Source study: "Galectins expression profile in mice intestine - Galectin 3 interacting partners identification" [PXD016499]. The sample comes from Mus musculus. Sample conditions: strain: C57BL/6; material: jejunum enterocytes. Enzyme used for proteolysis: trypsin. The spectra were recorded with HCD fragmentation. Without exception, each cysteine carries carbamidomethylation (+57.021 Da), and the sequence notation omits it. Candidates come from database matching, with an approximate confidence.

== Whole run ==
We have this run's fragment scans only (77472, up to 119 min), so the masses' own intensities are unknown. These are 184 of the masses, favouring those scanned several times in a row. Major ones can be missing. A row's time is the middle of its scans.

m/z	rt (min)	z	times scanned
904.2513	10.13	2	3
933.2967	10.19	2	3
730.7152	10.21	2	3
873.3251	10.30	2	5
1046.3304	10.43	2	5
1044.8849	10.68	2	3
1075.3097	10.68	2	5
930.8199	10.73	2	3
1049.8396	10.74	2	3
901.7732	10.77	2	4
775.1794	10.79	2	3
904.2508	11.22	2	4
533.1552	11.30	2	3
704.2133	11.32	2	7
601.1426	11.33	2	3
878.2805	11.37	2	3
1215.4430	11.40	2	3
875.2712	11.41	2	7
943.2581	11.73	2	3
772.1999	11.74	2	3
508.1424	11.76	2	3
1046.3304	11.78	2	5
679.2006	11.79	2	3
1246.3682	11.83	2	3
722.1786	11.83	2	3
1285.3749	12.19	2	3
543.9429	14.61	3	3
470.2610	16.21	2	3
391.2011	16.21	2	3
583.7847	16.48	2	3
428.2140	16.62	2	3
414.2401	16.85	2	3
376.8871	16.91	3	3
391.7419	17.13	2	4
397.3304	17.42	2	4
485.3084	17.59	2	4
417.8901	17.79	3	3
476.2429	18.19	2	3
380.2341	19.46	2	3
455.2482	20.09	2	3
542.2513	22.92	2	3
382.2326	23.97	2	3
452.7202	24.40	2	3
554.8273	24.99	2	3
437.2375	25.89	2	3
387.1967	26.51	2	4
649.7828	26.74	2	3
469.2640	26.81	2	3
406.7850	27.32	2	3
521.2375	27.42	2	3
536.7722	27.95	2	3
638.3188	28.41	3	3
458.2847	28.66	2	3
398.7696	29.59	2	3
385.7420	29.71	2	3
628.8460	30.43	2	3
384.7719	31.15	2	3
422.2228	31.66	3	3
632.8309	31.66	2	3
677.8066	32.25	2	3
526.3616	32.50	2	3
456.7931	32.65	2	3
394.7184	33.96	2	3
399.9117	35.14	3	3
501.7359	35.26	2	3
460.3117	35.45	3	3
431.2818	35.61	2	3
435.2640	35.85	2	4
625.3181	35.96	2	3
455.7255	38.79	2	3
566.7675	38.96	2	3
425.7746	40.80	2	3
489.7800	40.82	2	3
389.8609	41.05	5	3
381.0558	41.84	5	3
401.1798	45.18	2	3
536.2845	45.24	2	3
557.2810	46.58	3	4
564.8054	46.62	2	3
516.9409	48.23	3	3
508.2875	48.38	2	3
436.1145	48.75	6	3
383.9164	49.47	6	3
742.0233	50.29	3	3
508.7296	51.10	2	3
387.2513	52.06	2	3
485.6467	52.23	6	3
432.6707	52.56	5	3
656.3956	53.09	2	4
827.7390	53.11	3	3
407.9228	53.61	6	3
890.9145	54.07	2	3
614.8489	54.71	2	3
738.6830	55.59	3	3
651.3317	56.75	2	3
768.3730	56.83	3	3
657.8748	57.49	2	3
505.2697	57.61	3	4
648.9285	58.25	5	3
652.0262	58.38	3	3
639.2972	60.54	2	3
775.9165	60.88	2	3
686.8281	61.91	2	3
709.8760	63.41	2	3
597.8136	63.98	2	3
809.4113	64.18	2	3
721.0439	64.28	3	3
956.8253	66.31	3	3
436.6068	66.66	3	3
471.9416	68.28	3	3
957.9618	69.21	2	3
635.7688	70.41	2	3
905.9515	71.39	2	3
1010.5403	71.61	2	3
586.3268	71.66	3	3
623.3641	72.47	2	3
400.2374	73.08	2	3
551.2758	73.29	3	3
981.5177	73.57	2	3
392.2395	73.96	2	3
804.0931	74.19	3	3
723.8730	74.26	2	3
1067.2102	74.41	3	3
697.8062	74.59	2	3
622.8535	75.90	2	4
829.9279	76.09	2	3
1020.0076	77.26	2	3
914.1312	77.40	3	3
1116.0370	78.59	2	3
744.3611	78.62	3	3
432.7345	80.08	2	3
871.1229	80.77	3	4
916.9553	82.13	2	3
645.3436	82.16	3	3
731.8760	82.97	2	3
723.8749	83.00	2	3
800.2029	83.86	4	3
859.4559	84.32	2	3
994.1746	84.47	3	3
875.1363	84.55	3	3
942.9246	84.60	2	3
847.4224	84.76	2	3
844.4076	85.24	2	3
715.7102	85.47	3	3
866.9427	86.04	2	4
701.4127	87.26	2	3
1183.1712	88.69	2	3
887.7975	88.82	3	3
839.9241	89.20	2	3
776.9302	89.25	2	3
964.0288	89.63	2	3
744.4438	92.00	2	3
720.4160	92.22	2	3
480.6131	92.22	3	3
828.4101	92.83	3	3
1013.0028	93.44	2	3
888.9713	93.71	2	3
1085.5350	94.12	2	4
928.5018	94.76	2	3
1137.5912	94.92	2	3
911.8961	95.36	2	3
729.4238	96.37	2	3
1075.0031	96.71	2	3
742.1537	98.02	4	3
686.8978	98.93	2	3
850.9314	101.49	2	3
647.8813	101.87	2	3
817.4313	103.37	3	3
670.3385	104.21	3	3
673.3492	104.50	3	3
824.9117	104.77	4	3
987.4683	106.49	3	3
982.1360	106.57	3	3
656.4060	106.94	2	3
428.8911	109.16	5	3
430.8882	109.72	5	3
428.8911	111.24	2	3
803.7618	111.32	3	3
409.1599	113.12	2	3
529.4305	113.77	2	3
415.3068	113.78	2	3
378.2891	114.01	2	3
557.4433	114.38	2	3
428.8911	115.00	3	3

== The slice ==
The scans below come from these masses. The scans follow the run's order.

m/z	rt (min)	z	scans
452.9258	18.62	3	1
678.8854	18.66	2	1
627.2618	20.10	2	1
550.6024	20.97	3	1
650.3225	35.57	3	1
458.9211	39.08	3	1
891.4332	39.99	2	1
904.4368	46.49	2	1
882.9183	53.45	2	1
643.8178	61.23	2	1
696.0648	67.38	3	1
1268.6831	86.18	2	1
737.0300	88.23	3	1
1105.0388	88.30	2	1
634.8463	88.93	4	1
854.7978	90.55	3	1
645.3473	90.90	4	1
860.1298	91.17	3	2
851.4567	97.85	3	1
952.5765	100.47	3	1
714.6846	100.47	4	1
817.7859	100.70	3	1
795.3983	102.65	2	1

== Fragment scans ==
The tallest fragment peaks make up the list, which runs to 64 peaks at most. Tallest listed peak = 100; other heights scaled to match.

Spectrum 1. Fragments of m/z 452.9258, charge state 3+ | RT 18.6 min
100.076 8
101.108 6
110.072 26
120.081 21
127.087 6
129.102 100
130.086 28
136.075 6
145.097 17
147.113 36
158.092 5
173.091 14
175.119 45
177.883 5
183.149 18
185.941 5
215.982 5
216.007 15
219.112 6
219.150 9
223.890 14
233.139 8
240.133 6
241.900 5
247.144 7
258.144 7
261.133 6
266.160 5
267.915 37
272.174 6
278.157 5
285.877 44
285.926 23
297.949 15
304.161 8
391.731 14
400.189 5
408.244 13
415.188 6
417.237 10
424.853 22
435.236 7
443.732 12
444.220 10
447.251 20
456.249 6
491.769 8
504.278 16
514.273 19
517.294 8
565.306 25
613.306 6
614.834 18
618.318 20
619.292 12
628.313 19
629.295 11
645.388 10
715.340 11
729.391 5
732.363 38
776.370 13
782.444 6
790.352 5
Ion assignments:
147.113: y1 +K
517.294: y4 +EIQ
645.388: y5 +K
782.444: y6 +H
391.731: y6++
456.249: y7++ +E
491.769: y8++ +A
565.306: y9++ +F
614.834: y10++ +V
129.102: y1-H2O
130.086: y1-NH3
258.144: y2-NH3
101.108: a1
447.251: prec-NH3+++
110.072: imm(H)
120.081: imm(F)
Suggested sequence: KVFAEHKEIQK (99%)

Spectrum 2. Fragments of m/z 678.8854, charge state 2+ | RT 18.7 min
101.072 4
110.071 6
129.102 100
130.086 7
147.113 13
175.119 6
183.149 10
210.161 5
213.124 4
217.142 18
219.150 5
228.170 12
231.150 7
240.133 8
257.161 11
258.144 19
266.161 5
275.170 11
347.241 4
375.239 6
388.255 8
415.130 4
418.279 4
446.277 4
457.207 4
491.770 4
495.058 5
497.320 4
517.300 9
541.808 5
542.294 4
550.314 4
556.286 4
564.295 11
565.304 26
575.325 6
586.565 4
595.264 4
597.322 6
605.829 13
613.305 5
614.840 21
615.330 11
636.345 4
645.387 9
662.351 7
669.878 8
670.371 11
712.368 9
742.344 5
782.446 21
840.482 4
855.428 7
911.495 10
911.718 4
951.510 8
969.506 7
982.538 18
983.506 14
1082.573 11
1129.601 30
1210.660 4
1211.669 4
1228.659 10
The same neutral mass as scan 1, at another charge and at about the same time. Recurring here: scan 1's y1, y4, y5, y6, y8++, y9++ and y10++.
Ion assignments:
147.113: y1 +K
275.170: y2 +Q
388.255: y3 +I
517.300: y4 +E
645.387: y5 +K
782.446: y6 +H
911.495: y7 +E
982.538: y8 +A
491.770: y8++
1129.601: y9 +F
565.304: y9++
1228.659: y10 +V
614.840: y10++
228.170: b2 +KV
375.239: b3 +F
446.277: b4 +A
575.325: b5 +E
712.368: b6 +H
840.482: b7 +K
969.506: b8 +E
541.808: b9++ +I
1210.660: b10 +Q
605.829: b10++
129.102: y1-H2O
130.086: y1-NH3
257.161: y2-H2O
258.144: y2-NH3
210.161: b2-H2O
951.510: b8-H2O
597.322: b10-NH3++
347.241: a3
418.279: a4
669.878: prec-H2O++
670.371: prec-NH3++
266.161: internal HK
101.072: imm(Q)
110.071: imm(H)
1211.669: b10 M+1
Suggested sequence: KVFAEHKEIQK (99%)

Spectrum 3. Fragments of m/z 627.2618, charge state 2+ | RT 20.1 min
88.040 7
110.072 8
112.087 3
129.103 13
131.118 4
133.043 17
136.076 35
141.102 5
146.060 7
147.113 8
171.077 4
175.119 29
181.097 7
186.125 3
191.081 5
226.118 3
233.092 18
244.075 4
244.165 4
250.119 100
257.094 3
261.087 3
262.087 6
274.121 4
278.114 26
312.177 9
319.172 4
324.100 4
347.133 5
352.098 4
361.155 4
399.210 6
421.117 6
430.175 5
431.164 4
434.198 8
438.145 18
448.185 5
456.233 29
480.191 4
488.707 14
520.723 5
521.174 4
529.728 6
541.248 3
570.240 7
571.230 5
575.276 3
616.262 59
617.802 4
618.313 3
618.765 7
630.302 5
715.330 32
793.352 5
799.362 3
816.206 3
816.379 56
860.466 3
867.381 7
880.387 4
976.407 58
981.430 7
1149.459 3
Ion assignments:
175.119: y1 +R
312.177: y2 +H
399.210: y3 +S
456.233: y4 +G
616.262: y5 +C
715.330: y6 +V
816.379: y7 +T
976.407: y8 +C
488.707: y8++
570.240: y9++ +Y
278.114: b2 +NY
438.145: b3 +C
480.191: y8-NH3++
261.087: b2-NH3
421.117: b3-NH3
250.119: a2
244.075: internal CT-H2O
262.087: internal CT
324.100: internal YC
361.155: internal CTV
110.072: imm(H)
112.087: imm(R-NH3)
133.043: imm(C(cam))
136.076: imm(Y)
Suggested sequence: NYCTVCGSHR (99%)

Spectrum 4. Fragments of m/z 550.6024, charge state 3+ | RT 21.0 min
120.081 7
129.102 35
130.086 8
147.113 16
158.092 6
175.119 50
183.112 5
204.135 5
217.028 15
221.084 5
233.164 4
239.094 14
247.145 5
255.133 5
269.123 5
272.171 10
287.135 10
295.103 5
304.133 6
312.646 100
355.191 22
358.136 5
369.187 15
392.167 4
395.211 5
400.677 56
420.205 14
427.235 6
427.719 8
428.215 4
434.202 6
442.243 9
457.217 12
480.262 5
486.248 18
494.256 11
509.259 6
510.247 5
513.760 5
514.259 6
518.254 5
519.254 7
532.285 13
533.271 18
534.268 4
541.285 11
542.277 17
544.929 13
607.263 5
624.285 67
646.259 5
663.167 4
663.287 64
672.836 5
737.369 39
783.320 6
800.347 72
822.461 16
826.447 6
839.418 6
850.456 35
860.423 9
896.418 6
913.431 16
Ion assignments:
175.119: y1 +R
420.205: y3 +NM
663.287: y5 +NE
800.347: y6 +H
400.677: y6++
913.431: y7 +I
457.217: y7++
513.760: y8++ +I
395.211: b3 +RTH
509.259: b4 +N
255.133: b4++
624.285: b5 +D
312.646: b5++
737.369: b6 +I
369.187: b6++
850.456: b7 +I
494.256: b8++ +H
158.092: y1-NH3
646.259: y5-NH3
783.320: y6-NH3
392.167: y6-NH3++
607.263: b5-NH3
304.133: b5-NH3++
542.277: b9-H2O++
822.461: a7
544.929: prec-NH3+++
358.136: internal NEN
514.259: y8++ M+1
Suggested sequence: RTHNDIIHNENMR (99%)

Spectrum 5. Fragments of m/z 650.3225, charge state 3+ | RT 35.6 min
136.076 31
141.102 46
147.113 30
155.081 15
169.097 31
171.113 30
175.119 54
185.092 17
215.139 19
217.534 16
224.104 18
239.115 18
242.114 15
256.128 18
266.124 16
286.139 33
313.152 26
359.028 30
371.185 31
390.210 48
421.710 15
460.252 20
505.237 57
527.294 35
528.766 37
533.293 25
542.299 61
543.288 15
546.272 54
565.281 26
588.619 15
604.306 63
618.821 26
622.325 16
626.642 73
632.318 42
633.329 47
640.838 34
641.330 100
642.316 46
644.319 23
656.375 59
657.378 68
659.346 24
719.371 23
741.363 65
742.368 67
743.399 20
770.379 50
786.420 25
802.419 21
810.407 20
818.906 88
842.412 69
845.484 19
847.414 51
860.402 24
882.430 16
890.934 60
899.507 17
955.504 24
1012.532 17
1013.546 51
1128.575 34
Ion assignments:
175.119: y1 +R
390.210: y4 +SAG
505.237: y5 +D
604.306: y6 +V
741.363: y7 +H
371.185: y7++
842.412: y8 +T
421.710: y8++
955.504: y9 +L
770.379: y15++
818.906: y16++ +P
847.414: y17++ +G
565.281: y17+++
890.934: y18++ +S
626.642: y19+++ +P
169.097: b2 +AP
256.128: b3 +S
313.152: b4 +G
546.272: b7-H2O
141.102: a2
644.319: prec-H2O+++
224.104: internal PSG-H2O
242.114: internal PSG
286.139: internal PTS
641.330: internal PTSNQL
Suggested sequence: APSGPGPTSNQLTHVDSAGR (99%)

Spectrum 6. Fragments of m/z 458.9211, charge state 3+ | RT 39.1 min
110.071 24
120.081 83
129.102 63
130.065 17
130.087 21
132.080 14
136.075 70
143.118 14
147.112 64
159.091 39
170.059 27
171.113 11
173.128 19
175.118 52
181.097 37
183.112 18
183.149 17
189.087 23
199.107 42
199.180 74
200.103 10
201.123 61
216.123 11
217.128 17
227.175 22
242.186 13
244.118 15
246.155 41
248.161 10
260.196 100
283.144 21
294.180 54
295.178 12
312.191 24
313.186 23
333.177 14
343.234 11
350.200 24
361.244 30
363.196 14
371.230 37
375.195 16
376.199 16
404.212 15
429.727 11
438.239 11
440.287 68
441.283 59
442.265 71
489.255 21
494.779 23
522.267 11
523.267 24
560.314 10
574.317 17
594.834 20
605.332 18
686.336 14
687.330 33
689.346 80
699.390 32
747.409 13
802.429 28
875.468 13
Ion assignments:
175.118: y1 +R
363.196: y3 +TS
747.409: y6 +QQK
875.468: y7 +Q
438.239: y7++
494.779: y8++ +L
594.834: y10++ +SL
429.727: y7-NH3++
159.091: imm(W)
Suggested sequence: WSLLQQQKTSR (90%)

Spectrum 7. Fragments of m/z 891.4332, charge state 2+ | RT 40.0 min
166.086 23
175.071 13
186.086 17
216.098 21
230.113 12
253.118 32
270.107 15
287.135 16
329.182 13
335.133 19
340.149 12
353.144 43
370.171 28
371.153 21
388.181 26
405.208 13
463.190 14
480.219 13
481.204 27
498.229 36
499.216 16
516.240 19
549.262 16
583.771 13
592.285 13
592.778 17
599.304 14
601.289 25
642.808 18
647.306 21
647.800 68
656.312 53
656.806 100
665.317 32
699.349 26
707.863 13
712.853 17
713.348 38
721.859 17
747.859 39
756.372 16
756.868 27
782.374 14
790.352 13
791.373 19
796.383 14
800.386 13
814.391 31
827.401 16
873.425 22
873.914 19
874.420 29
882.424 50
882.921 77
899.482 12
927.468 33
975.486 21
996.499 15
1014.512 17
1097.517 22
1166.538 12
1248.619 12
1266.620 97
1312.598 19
Ion assignments:
166.086: y1 +F
253.118: y2 +S
340.149: y3 +S
975.486: y9
1266.620: y12 +PGH
827.401: y16++
186.086: b2 +QG
287.135: b3 +T
388.181: b4 +T
516.240: b5 +Q
601.289: b12++
665.317: b13++ +Q
721.859: b14++ +I
1248.619: y12-H2O
270.107: b3-NH3
370.171: b4-H2O
371.153: b4-NH3
498.229: b5-H2O
499.216: b5-NH3
790.352: b8-NH3
1097.517: b11-NH3
549.262: b11-NH3++
592.285: b12-H2O++
592.778: b12-NH3++
1312.598: b13-NH3
656.312: b13-H2O++
656.806: b13-NH3++
712.853: b14-H2O++
713.348: b14-NH3++
756.372: b15-H2O++
756.868: b15-NH3++
882.424: prec-H2O++
882.921: prec-NH3++
175.071: internal SS
216.098: internal SQ
230.113: internal TQ
329.182: internal LSQ
599.304: internal PGHHGL
Suggested sequence: QGTTQPGHHGLSQISSF (99%)

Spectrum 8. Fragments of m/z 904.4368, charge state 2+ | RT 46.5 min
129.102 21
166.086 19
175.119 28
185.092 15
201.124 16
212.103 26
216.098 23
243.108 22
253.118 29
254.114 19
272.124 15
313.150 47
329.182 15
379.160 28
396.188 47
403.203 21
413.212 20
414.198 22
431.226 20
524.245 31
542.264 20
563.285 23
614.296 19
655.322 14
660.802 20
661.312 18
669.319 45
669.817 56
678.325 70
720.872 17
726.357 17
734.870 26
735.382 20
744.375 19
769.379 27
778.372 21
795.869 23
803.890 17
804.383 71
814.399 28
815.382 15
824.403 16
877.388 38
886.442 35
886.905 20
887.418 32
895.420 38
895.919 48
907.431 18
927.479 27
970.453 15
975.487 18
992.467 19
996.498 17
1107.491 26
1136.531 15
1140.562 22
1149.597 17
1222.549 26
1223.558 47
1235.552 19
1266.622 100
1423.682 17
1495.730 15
Against scan 7, this peptide measures about 26.01 Da heavier. The peaks in common include scan 7's y1, y2, y9 and y12. Shifted by that mass, divided by the ion's charge: scan 7's b3 to 313.150, b4 to 414.198, b12++ to 614.296, b13++ to 678.325, b14++ to 734.870.
Ion assignments:
166.086: y1 +F
253.118: y2 +S
975.487: y9
1266.622: y12 +PGH
1495.730: y14 +TQ
212.103: b2 +[+26.0157]-QG
313.150: b3 +T
414.198: b4 +T
970.453: b9
1140.562: b11 +GL
614.296: b12++ +S
678.325: b13++ +Q
734.870: b14++ +I
563.285: y5-H2O
396.188: b4-H2O
524.245: b5-H2O
815.382: b8-H2O
669.319: b13-H2O++
669.817: b13-NH3++
726.357: b14-NH3++
769.379: b15-H2O++
895.919: prec-NH3++
201.124: internal LS
216.098: internal SQ
329.182: internal LSQ
Suggested sequence: [+26.0157]-QGTTQPGHHGLSQISSF (90%)

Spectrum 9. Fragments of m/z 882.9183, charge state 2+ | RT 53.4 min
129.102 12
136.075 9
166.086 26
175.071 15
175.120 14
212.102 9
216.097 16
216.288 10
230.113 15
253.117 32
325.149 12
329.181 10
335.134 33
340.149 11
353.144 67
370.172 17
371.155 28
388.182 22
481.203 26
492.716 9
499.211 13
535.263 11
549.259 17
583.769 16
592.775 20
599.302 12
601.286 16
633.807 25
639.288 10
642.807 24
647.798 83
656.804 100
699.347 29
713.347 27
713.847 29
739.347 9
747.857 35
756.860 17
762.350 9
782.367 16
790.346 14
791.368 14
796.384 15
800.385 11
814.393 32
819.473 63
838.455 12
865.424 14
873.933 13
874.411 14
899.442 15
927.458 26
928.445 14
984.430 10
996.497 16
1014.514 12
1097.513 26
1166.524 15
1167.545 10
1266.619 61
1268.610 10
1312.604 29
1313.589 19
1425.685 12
Against scan 7, the neutral mass is about 17.03 Da lighter. Recurring here: scan 7's y1, y2, y3 and y12. Moved by the same mass, divided by the ion's charge: scan 7's b4 to 371.155, b5 to 499.211, b12++ to 592.775, b13++ to 656.804, b14++ to 713.347.
Ion assignments:
166.086: y1 +F
253.117: y2 +S
340.149: y3 +S
1266.619: y12
633.807: y12++
371.155: b4
499.211: b5 +Q
790.346: b8 +PGH
984.430: b10 +HG
492.716: b10++
1097.513: b11 +L
549.259: b11++
592.775: b12++ +S
1312.604: b13 +Q
656.804: b13++
1425.685: b14 +I
713.347: b14++
756.860: b15++ +S
800.385: b16++ +S
353.144: b4-H2O
481.203: b5-H2O
1166.524: b12-H2O
583.769: b12-H2O++
647.798: b13-H2O++
747.857: b15-H2O++
791.368: b16-H2O++
762.350: a8
874.411: prec-NH3++
175.071: internal SS
212.102: internal TQ-H2O
216.097: internal SQ
230.113: internal TQ
329.181: internal LSQ
388.182: internal GTTQ
599.302: internal PGHHGL
713.847: b14++ M+1
Suggested sequence: [-17.0265]-QGTTQPGHHGLSQISSF (99%)

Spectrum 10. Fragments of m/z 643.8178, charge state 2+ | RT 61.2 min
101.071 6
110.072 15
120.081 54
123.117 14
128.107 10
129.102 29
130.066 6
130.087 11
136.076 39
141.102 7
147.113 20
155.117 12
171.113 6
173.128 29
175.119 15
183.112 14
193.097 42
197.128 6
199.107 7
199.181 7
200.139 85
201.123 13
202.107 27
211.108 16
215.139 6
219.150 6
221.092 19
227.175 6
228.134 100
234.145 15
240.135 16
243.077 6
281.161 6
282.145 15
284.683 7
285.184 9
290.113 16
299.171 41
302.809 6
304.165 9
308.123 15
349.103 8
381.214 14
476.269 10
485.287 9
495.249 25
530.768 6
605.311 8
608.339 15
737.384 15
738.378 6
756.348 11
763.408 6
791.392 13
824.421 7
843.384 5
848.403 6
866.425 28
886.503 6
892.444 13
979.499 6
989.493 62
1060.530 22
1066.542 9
Ion assignments:
147.113: y1 +K
234.145: y2 +S
381.214: y3 +F
608.339: y6 +GGL
737.384: y7 +E
866.425: y8 +E
979.499: y9 +I
1066.542: y10 +S
221.092: b2 +GY
308.123: b3 +S
129.102: y1-H2O
130.087: y1-NH3
290.113: b3-H2O
193.097: a2
120.081: imm(F)
136.076: imm(Y)
Suggested sequence: GYSIEEGGLFSK (99%)
Likely interfering peptide: NLAPTWEELSK, charge 2, m/z 644.33; its peaks: b2 228.134, b3 299.171, y4 476.269, y5 605.311, y6 791.392, y7 892.444, y8 989.493, y9 1060.530

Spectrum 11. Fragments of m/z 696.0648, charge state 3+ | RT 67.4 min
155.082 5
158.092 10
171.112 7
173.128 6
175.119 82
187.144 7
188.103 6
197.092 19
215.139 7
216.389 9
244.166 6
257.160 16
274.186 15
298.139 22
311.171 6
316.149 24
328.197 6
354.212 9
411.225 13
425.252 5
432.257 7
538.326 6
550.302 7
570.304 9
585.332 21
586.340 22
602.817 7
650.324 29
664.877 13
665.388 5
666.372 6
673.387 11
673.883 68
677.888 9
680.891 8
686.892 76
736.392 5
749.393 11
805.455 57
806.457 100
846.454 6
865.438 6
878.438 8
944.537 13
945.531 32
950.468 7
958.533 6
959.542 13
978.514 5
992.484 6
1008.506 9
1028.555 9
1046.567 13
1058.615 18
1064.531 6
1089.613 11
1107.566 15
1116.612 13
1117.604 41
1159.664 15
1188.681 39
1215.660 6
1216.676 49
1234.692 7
Ion assignments:
244.166: y2 +PK
311.171: b3-H2O
188.103: a2
Suggested sequence: NTILVKWLPQNDLLGHPK (60%)

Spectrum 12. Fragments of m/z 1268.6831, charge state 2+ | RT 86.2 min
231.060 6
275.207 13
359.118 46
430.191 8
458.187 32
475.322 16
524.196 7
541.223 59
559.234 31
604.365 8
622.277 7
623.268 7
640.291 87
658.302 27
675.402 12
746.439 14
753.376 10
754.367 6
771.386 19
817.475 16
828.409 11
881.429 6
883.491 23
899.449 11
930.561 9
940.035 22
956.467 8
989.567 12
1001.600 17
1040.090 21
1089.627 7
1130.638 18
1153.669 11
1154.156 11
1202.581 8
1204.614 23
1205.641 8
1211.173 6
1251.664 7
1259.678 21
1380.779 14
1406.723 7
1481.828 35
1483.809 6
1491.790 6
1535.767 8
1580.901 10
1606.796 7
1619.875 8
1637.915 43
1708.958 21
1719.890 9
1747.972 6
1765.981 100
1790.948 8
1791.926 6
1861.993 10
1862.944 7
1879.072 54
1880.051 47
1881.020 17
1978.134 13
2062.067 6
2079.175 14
Ion assignments:
275.207: y2 +KK
475.322: y4 +SL
604.365: y5 +E
675.402: y6 +A
746.439: y7 +A
817.475: y8 +A
930.561: y9 +L
1001.600: y10 +A
1130.638: y11 +E
1380.779: y13 +LH
1481.828: y14 +T
1580.901: y15 +V
1637.915: y16 +G
1708.958: y17 +A
1765.981: y18 +G
883.491: y18++
1879.072: y19 +I
940.035: y19++
1978.134: y20 +V
989.567: y20++
2079.175: y21 +T
1040.090: y21++
1089.627: y22++ +V
1211.173: y24++ +DQ
231.060: b2 +DD
359.118: b3 +Q
458.187: b4 +V
559.234: b5 +T
658.302: b6 +V
771.386: b7 +I
828.409: b8 +G
899.449: b9 +A
956.467: b10 +G
1406.723: b14
1535.767: b15 +E
1606.796: b16 +A
1719.890: b17 +L
1747.972: y18-H2O
541.223: b5-H2O
640.291: b6-H2O
753.376: b7-H2O
754.367: b7-NH3
881.429: b9-H2O
1251.664: b13-H2O
430.191: a4
1259.678: prec-H2O++
Suggested sequence: DDQVTVIGAGVTLHEALAAAESLKK (99%)

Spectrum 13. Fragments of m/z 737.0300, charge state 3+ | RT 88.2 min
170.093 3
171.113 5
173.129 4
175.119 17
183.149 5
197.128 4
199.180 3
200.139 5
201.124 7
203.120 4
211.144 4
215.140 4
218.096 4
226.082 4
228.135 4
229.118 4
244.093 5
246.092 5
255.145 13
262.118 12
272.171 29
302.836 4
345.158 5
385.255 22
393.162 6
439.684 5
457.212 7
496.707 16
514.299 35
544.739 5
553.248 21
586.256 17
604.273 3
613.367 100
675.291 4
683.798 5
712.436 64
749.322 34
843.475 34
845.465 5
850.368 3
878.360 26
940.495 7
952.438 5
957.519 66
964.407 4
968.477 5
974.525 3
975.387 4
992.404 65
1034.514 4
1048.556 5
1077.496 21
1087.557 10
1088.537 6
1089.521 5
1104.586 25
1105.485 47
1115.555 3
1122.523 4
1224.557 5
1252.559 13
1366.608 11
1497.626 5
Ion assignments:
175.119: y1 +R
272.171: y2 +P
385.255: y3 +I
514.299: y4 +E
613.367: y5 +V
712.436: y6 +V
843.475: y7 +M
957.519: y8 +N
1104.586: y9 +F
457.212: b4
586.256: b5 +E
749.322: b6 +Y
878.360: b7 +E
439.684: b7++
992.404: b8 +N
496.707: b8++
1105.485: b9 +L
553.248: b9++
1252.559: b10 +F
1366.608: b11 +N
683.798: b11++
1497.626: b12 +M
255.145: y2-NH3
940.495: y8-NH3
1087.557: y9-NH3
975.387: b8-NH3
544.739: b9-NH3++
675.291: b11-NH3++
850.368: a7
964.407: a8
1077.496: a9
1224.557: a10
183.149: internal IP-CO
200.139: internal NL-CO
201.124: internal VE-CO
211.144: internal IP
218.096: internal NM-CO
226.082: internal EN-H2O
228.135: internal NL
229.118: internal VE
244.093: internal EN
246.092: internal NM
262.118: internal FN
345.158: internal NMV
393.162: internal FNM
Suggested sequence: ARNDEYENLFNMVVEIPR (99%)

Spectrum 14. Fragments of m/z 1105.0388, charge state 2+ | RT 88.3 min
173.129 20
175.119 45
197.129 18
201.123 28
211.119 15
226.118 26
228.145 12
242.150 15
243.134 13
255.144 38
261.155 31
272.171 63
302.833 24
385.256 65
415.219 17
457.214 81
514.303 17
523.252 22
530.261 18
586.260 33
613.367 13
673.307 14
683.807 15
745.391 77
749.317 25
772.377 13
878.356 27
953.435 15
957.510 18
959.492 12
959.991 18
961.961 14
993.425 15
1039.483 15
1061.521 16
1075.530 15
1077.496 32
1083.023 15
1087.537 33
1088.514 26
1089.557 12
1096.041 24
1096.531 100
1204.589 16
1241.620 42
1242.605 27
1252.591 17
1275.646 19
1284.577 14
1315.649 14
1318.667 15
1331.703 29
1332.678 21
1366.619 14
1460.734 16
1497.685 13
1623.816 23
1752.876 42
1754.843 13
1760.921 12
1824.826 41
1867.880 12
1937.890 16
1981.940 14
The same neutral mass as scan 13, at another charge and at about the same time. Recurring here: that scan's b11, b11++, y1, y2, y3, y4, y5 and y8.
Ion assignments:
175.119: y1 +R
272.171: y2 +P
385.256: y3 +I
514.303: y4 +E
613.367: y5 +V
957.510: y8 +NMV
1331.703: y11 +NLF
1460.734: y12 +E
1623.816: y13 +Y
1752.876: y14 +E
1867.880: y15 +D
1981.940: y16 +N
228.145: b2 +AR
457.214: b4 +ND
586.260: b5 +E
749.317: b6 +Y
878.356: b7 +E
1366.619: b11
683.807: b11++
1824.826: b15
1937.890: b16 +I
255.144: y2-NH3
211.119: b2-NH3
1096.041: prec-H2O++
1096.531: prec-NH3++
243.134: internal EI
Suggested sequence: ARNDEYENLFNMVVEIPR (99%)

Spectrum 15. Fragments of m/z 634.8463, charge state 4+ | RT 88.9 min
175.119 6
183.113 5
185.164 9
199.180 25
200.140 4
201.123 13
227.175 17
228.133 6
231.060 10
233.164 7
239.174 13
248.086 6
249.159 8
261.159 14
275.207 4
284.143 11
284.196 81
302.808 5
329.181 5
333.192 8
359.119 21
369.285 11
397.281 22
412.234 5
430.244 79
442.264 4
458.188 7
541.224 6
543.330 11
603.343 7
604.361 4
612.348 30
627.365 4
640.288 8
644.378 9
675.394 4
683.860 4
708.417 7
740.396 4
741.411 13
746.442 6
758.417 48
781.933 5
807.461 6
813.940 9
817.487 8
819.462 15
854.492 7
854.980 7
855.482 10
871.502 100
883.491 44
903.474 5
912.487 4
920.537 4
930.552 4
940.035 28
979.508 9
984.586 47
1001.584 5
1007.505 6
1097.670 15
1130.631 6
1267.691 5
Same neutral mass as scan 12, at another charge, but 3 min later. Recurring here: scan 12's y6, y7, y8, y9, y10, y11, y18++ and y19++.
Ion assignments:
275.207: y2 +KK
604.361: y5 +ESL
675.394: y6 +A
746.442: y7 +A
817.487: y8 +A
930.552: y9 +L
1001.584: y10 +A
1130.631: y11 +E
1267.691: y12 +H
741.411: y14++ +TL
819.462: y16++ +GV
854.980: y17++ +A
883.491: y18++ +G
940.035: y19++ +I
231.060: b2 +DD
359.119: b3 +Q
458.188: b4 +V
984.586: y10-NH3
541.224: b5-H2O
640.288: b6-H2O
228.133: internal AGV
329.181: internal QVT
855.482: y17++ M+1
Suggested sequence: DDQVTVIGAGVTLHEALAAAESLKK (99%)
Likely interfering peptide: GLLIINTLPWK, charge 2, m/z 634.39; its peaks: b3 284.196, y2 333.192, b4 397.281, y3 430.244, y4 543.330, y5 644.378, y6 758.417, y7 871.502, y9 1097.670

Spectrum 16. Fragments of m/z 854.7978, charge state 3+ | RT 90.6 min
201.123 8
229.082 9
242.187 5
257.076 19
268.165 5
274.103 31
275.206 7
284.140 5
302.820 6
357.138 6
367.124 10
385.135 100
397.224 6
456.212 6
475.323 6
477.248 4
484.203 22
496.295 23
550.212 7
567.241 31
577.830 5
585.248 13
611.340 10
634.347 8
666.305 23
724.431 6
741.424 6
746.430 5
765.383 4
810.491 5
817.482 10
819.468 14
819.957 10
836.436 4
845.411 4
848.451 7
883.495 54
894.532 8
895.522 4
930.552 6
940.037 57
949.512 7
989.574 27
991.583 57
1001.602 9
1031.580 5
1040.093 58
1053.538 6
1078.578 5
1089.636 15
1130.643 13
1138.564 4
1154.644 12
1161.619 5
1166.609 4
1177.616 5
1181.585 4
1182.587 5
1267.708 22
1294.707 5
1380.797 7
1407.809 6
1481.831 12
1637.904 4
Compared with scan 15, this peptide measures about 26.02 Da heavier. Shared peaks include scan 15's y9, y10, y11, y12, y14++, y16++, y18++ and y19++. Shifted by that mass: scan 15's b2 to 257.076, b3 to 385.135, b4 to 484.203.
Ion assignments:
275.206: y2 +KK
475.323: y4 +SL
746.430: y7 +AAE
817.482: y8 +A
930.552: y9 +L
1001.602: y10 +A
1130.643: y11 +E
1267.708: y12 +H
634.347: y12++
1380.797: y13 +L
1481.831: y14 +T
741.424: y14++
1637.904: y16 +GV
819.468: y16++
883.495: y18++ +GA
940.037: y19++ +I
989.574: y20++ +V
1040.093: y21++ +T
1089.636: y22++ +V
257.076: b2 +[+26.0157]-DD
385.135: b3 +Q
484.203: b4 +V
585.248: b5 +T
1182.587: b12
1031.580: y21-NH3++
367.124: b3-H2O
567.241: b5-H2O
666.305: b6-H2O
229.082: a2
357.138: a3
456.212: a4
201.123: internal VT
242.187: internal LK
Suggested sequence: [+26.0157]-DDQVTVIGAGVTLHEALAAAESLKK (85%)

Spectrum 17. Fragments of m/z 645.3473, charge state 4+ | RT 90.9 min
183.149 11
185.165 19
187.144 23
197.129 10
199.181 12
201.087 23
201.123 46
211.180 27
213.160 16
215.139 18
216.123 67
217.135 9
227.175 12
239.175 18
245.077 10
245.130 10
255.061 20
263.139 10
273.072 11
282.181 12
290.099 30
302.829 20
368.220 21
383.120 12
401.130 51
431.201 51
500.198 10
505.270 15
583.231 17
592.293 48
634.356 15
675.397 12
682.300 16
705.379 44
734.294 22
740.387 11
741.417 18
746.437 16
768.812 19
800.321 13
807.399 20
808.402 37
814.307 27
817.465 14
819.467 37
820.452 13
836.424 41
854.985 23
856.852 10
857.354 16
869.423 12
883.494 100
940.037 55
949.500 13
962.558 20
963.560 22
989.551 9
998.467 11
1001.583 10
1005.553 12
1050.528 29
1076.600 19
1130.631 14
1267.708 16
Ion assignments:
675.397: y6
746.437: y7 +A
817.465: y8 +A
1001.583: y10 +AL
1130.631: y11 +E
1267.708: y12 +H
634.356: y12++
741.417: y14++ +TL
819.467: y16++ +GV
854.985: y17++ +A
883.494: y18++ +G
940.037: y19++ +I
989.551: y20++ +V
273.072: b2 +[+42.0106]-DD
401.130: b3 +Q
500.198: b4 +V
998.467: b10
255.061: b2-H2O
383.120: b3-H2O
583.231: b5-H2O
682.300: b6-H2O
245.077: a2
Suggested sequence: [+42.0106]-DDQVTVIGAGVTLHEALAAAESLKK (40%)

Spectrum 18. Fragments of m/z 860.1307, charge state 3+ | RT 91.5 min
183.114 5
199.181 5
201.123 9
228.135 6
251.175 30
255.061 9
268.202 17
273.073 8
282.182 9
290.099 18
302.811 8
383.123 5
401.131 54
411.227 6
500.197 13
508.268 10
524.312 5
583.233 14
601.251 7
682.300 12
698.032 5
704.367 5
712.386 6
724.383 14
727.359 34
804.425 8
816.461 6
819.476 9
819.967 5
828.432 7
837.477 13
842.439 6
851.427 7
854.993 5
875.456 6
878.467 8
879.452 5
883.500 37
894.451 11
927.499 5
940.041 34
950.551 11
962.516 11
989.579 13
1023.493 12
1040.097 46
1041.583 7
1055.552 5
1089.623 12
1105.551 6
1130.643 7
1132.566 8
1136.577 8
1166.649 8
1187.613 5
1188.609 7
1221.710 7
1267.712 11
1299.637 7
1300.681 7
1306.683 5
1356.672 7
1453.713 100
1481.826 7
Ion assignments:
1130.643: y11
1267.712: y12 +H
1481.826: y14 +TL
819.476: y16++ +GV
854.993: y17++ +A
883.500: y18++ +G
940.041: y19++ +I
989.579: y20++ +V
1040.097: y21++ +T
1089.623: y22++ +V
273.073: b2 +[+42.0106]-DD
401.131: b3 +Q
500.197: b4 +V
601.251: b5 +T
255.061: b2-H2O
383.123: b3-H2O
583.233: b5-H2O
682.300: b6-H2O
228.135: internal AGV
Suggested sequence: [+42.0106]-DDQVTVIGAGVTLHEALAAAESLKK (30%)

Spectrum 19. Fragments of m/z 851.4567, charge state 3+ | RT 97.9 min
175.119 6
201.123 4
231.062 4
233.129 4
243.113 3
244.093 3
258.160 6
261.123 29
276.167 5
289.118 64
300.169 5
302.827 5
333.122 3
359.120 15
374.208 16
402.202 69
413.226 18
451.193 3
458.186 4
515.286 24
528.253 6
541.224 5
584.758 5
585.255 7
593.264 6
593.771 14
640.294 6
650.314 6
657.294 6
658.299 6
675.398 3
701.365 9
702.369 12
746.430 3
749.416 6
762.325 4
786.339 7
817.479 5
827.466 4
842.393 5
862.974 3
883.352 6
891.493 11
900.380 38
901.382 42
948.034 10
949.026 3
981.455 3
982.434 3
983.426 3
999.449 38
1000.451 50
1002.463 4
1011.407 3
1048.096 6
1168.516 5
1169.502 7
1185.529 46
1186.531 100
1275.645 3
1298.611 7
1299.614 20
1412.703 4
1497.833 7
Ion assignments:
675.398: y6
746.430: y7 +A
817.479: y8 +A
1497.833: y14
749.416: y14++
827.466: y16++ +GV
862.974: y17++ +A
891.493: y18++ +G
948.034: y19++ +I
1048.096: y21++ +TV
231.062: b2 +DD
359.120: b3 +Q
458.186: b4 +V
658.299: b6 +TV
541.224: b5-H2O
640.294: b6-H2O
Suggested sequence: DDQVTVIGAGVTLH[+15.9949]EALAAAESLKK (35%)

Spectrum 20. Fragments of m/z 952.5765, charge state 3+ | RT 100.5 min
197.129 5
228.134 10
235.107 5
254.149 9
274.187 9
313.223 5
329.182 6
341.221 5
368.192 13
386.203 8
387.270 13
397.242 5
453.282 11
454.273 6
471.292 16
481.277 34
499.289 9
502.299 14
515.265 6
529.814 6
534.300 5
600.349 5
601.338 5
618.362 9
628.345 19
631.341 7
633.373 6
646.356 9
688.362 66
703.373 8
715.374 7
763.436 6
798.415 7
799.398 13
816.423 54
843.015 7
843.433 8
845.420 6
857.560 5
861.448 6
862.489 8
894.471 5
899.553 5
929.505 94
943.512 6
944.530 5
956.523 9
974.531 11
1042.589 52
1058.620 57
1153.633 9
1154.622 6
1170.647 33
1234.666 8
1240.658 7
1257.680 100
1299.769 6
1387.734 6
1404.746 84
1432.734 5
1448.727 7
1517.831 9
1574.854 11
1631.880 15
Ion assignments:
274.187: y2 +VR
387.270: y3 +I
763.436: y7
1058.620: y10 +PVV
529.814: y10++
1299.769: y12 +QL
857.560: b8
843.015: b15++
899.553: b16++ +L
471.292: y4-NH3
Suggested sequence: LPLGLLLHPFKDLVQLPVVTSSTIVR (90%)
Likely interfering peptide: GTLGGLFSQILQGEDIVR, charge 2, m/z 952.02; its peaks: b4 329.182, b5 386.203, b6 499.289, y4 502.299, y5 631.341, b7 646.356, y6 688.362, y7 816.423, b9 861.448, y8 929.505, b10 974.531, y9 1042.589, y10 1170.647, y11 1257.680, y12 1404.746, y13 1517.831, y14 1574.854, y15 1631.880

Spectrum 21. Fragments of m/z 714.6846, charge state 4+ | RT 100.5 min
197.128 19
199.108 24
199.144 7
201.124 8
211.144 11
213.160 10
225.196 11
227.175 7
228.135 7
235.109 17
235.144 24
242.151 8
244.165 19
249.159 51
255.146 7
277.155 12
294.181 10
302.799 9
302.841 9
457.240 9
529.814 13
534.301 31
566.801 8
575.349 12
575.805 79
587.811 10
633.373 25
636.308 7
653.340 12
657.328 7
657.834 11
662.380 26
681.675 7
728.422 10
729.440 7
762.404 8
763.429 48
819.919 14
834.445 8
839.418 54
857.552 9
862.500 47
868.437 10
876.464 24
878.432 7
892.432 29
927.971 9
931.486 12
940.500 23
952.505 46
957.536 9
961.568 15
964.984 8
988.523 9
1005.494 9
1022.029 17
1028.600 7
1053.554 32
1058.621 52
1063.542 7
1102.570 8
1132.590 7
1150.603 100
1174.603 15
Same neutral mass as scan 20, at another charge and at about the same time. Shared peaks include scan 20's b8, y7, y10 and y10++.
Ion assignments:
575.349: y5
662.380: y6 +S
763.429: y7 +T
862.500: y8 +V
961.568: y9 +V
1058.621: y10 +P
529.814: y10++
211.144: b2 +LP
857.552: b8
729.440: b13++
Suggested sequence: LPLGLLLHPFKDLVQLPVVTSSTIVR (90%)

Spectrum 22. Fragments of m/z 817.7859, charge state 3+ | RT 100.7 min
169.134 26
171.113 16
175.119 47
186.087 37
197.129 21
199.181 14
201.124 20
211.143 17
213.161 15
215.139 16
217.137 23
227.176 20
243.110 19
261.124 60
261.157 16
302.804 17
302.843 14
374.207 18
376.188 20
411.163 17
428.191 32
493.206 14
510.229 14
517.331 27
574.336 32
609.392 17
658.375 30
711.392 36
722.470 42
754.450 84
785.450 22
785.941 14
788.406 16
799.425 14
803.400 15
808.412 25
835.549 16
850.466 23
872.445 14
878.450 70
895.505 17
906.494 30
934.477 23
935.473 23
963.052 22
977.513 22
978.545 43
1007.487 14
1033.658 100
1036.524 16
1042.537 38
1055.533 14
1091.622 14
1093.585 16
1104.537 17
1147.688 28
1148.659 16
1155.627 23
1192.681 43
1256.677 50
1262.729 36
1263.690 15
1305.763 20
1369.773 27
Ion assignments:
175.119: y1 +R
574.336: y6
711.392: y7 +H
895.505: y9 +AI
1042.537: y10 +M[+15.9949]
1155.627: y11 +I
1256.677: y12 +T
1369.773: y13 +L
785.450: y15++ +TV
906.494: y17++ +LE
963.052: y18++ +L
186.087: b2 +NA
243.110: b3 +G
428.191: b5 +NA
978.545: y10-CH4SO
1192.681: y12-CH4SO
1305.763: y13-CH4SO
411.163: b5-NH3
510.229: b6-NH3
Suggested sequence: NAGNAVLLETVLTIM[+15.9949]AIHSAAGLR (99%)

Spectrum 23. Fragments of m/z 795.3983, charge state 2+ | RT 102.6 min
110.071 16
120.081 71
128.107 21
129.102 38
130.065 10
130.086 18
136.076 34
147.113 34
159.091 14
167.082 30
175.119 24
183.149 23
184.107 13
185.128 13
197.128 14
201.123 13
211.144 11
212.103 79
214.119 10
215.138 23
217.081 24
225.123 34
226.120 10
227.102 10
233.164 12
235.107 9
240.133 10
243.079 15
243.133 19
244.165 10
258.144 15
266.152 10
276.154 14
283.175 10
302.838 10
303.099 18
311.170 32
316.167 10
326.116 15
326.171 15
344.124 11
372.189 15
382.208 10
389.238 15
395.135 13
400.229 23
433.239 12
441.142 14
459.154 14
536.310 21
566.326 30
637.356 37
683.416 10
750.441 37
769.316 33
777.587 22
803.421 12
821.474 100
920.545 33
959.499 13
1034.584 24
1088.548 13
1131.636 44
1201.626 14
Ion assignments:
147.113: y1 +K
276.154: y2 +E
389.238: y3 +L
536.310: y4 +F
637.356: y5 +T
750.441: y6 +L
821.474: y7 +A
920.545: y8 +V
1034.584: y9 +N
1131.636: y10 +P
566.326: y10++
243.079: b2 +[-17.0265]-QM
344.124: b3 +T
459.154: b4 +D
769.316: b7 +PNV
129.102: y1-H2O
130.086: y1-NH3
258.144: y2-H2O
326.116: b3-H2O
441.142: b4-H2O
184.107: internal PN-CO
185.128: internal AL
197.128: internal LT-H2O
212.103: internal PN
214.119: internal NV
215.138: internal LT
217.081: internal TD
225.123: internal LE-H2O
243.133: internal LE
311.170: internal PNV
382.208: internal PNVA
120.081: imm(F)
Suggested sequence: [-17.0265]-QMTDPNVALTFLEK (99%)

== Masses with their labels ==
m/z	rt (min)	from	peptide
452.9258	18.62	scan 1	KVFAEHKEIQK
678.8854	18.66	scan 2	KVFAEHKEIQK
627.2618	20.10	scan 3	NYCTVCGSHR
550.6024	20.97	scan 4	RTHNDIIHNENMR
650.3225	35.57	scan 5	APSGPGPTSNQLTHVDSAGR
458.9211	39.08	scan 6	WSLLQQQKTSR
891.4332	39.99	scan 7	QGTTQPGHHGLSQISSF
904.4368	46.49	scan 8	[+26.0157]-QGTTQPGHHGLSQISSF
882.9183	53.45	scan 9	[-17.0265]-QGTTQPGHHGLSQISSF
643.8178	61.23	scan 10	GYSIEEGGLFSK
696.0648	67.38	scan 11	NTILVKWLPQNDLLGHPK (uncertain)
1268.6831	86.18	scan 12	DDQVTVIGAGVTLHEALAAAESLKK
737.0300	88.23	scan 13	ARNDEYENLFNMVVEIPR
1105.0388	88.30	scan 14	ARNDEYENLFNMVVEIPR
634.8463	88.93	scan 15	DDQVTVIGAGVTLHEALAAAESLKK
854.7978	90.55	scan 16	[+26.0157]-DDQVTVIGAGVTLHEALAAAESLKK
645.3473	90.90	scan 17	[+42.0106]-DDQVTVIGAGVTLHEALAAAESLKK (only a guess)
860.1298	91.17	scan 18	[+42.0106]-DDQVTVIGAGVTLHEALAAAESLKK (only a guess)
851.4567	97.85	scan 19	DDQVTVIGAGVTLH[+15.9949]EALAAAESLKK (only a guess)
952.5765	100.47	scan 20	LPLGLLLHPFKDLVQLPVVTSSTIVR
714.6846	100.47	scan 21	LPLGLLLHPFKDLVQLPVVTSSTIVR
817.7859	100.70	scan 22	NAGNAVLLETVLTIM[+15.9949]AIHSAAGLR
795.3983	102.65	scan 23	[-17.0265]-QMTDPNVALTFLEK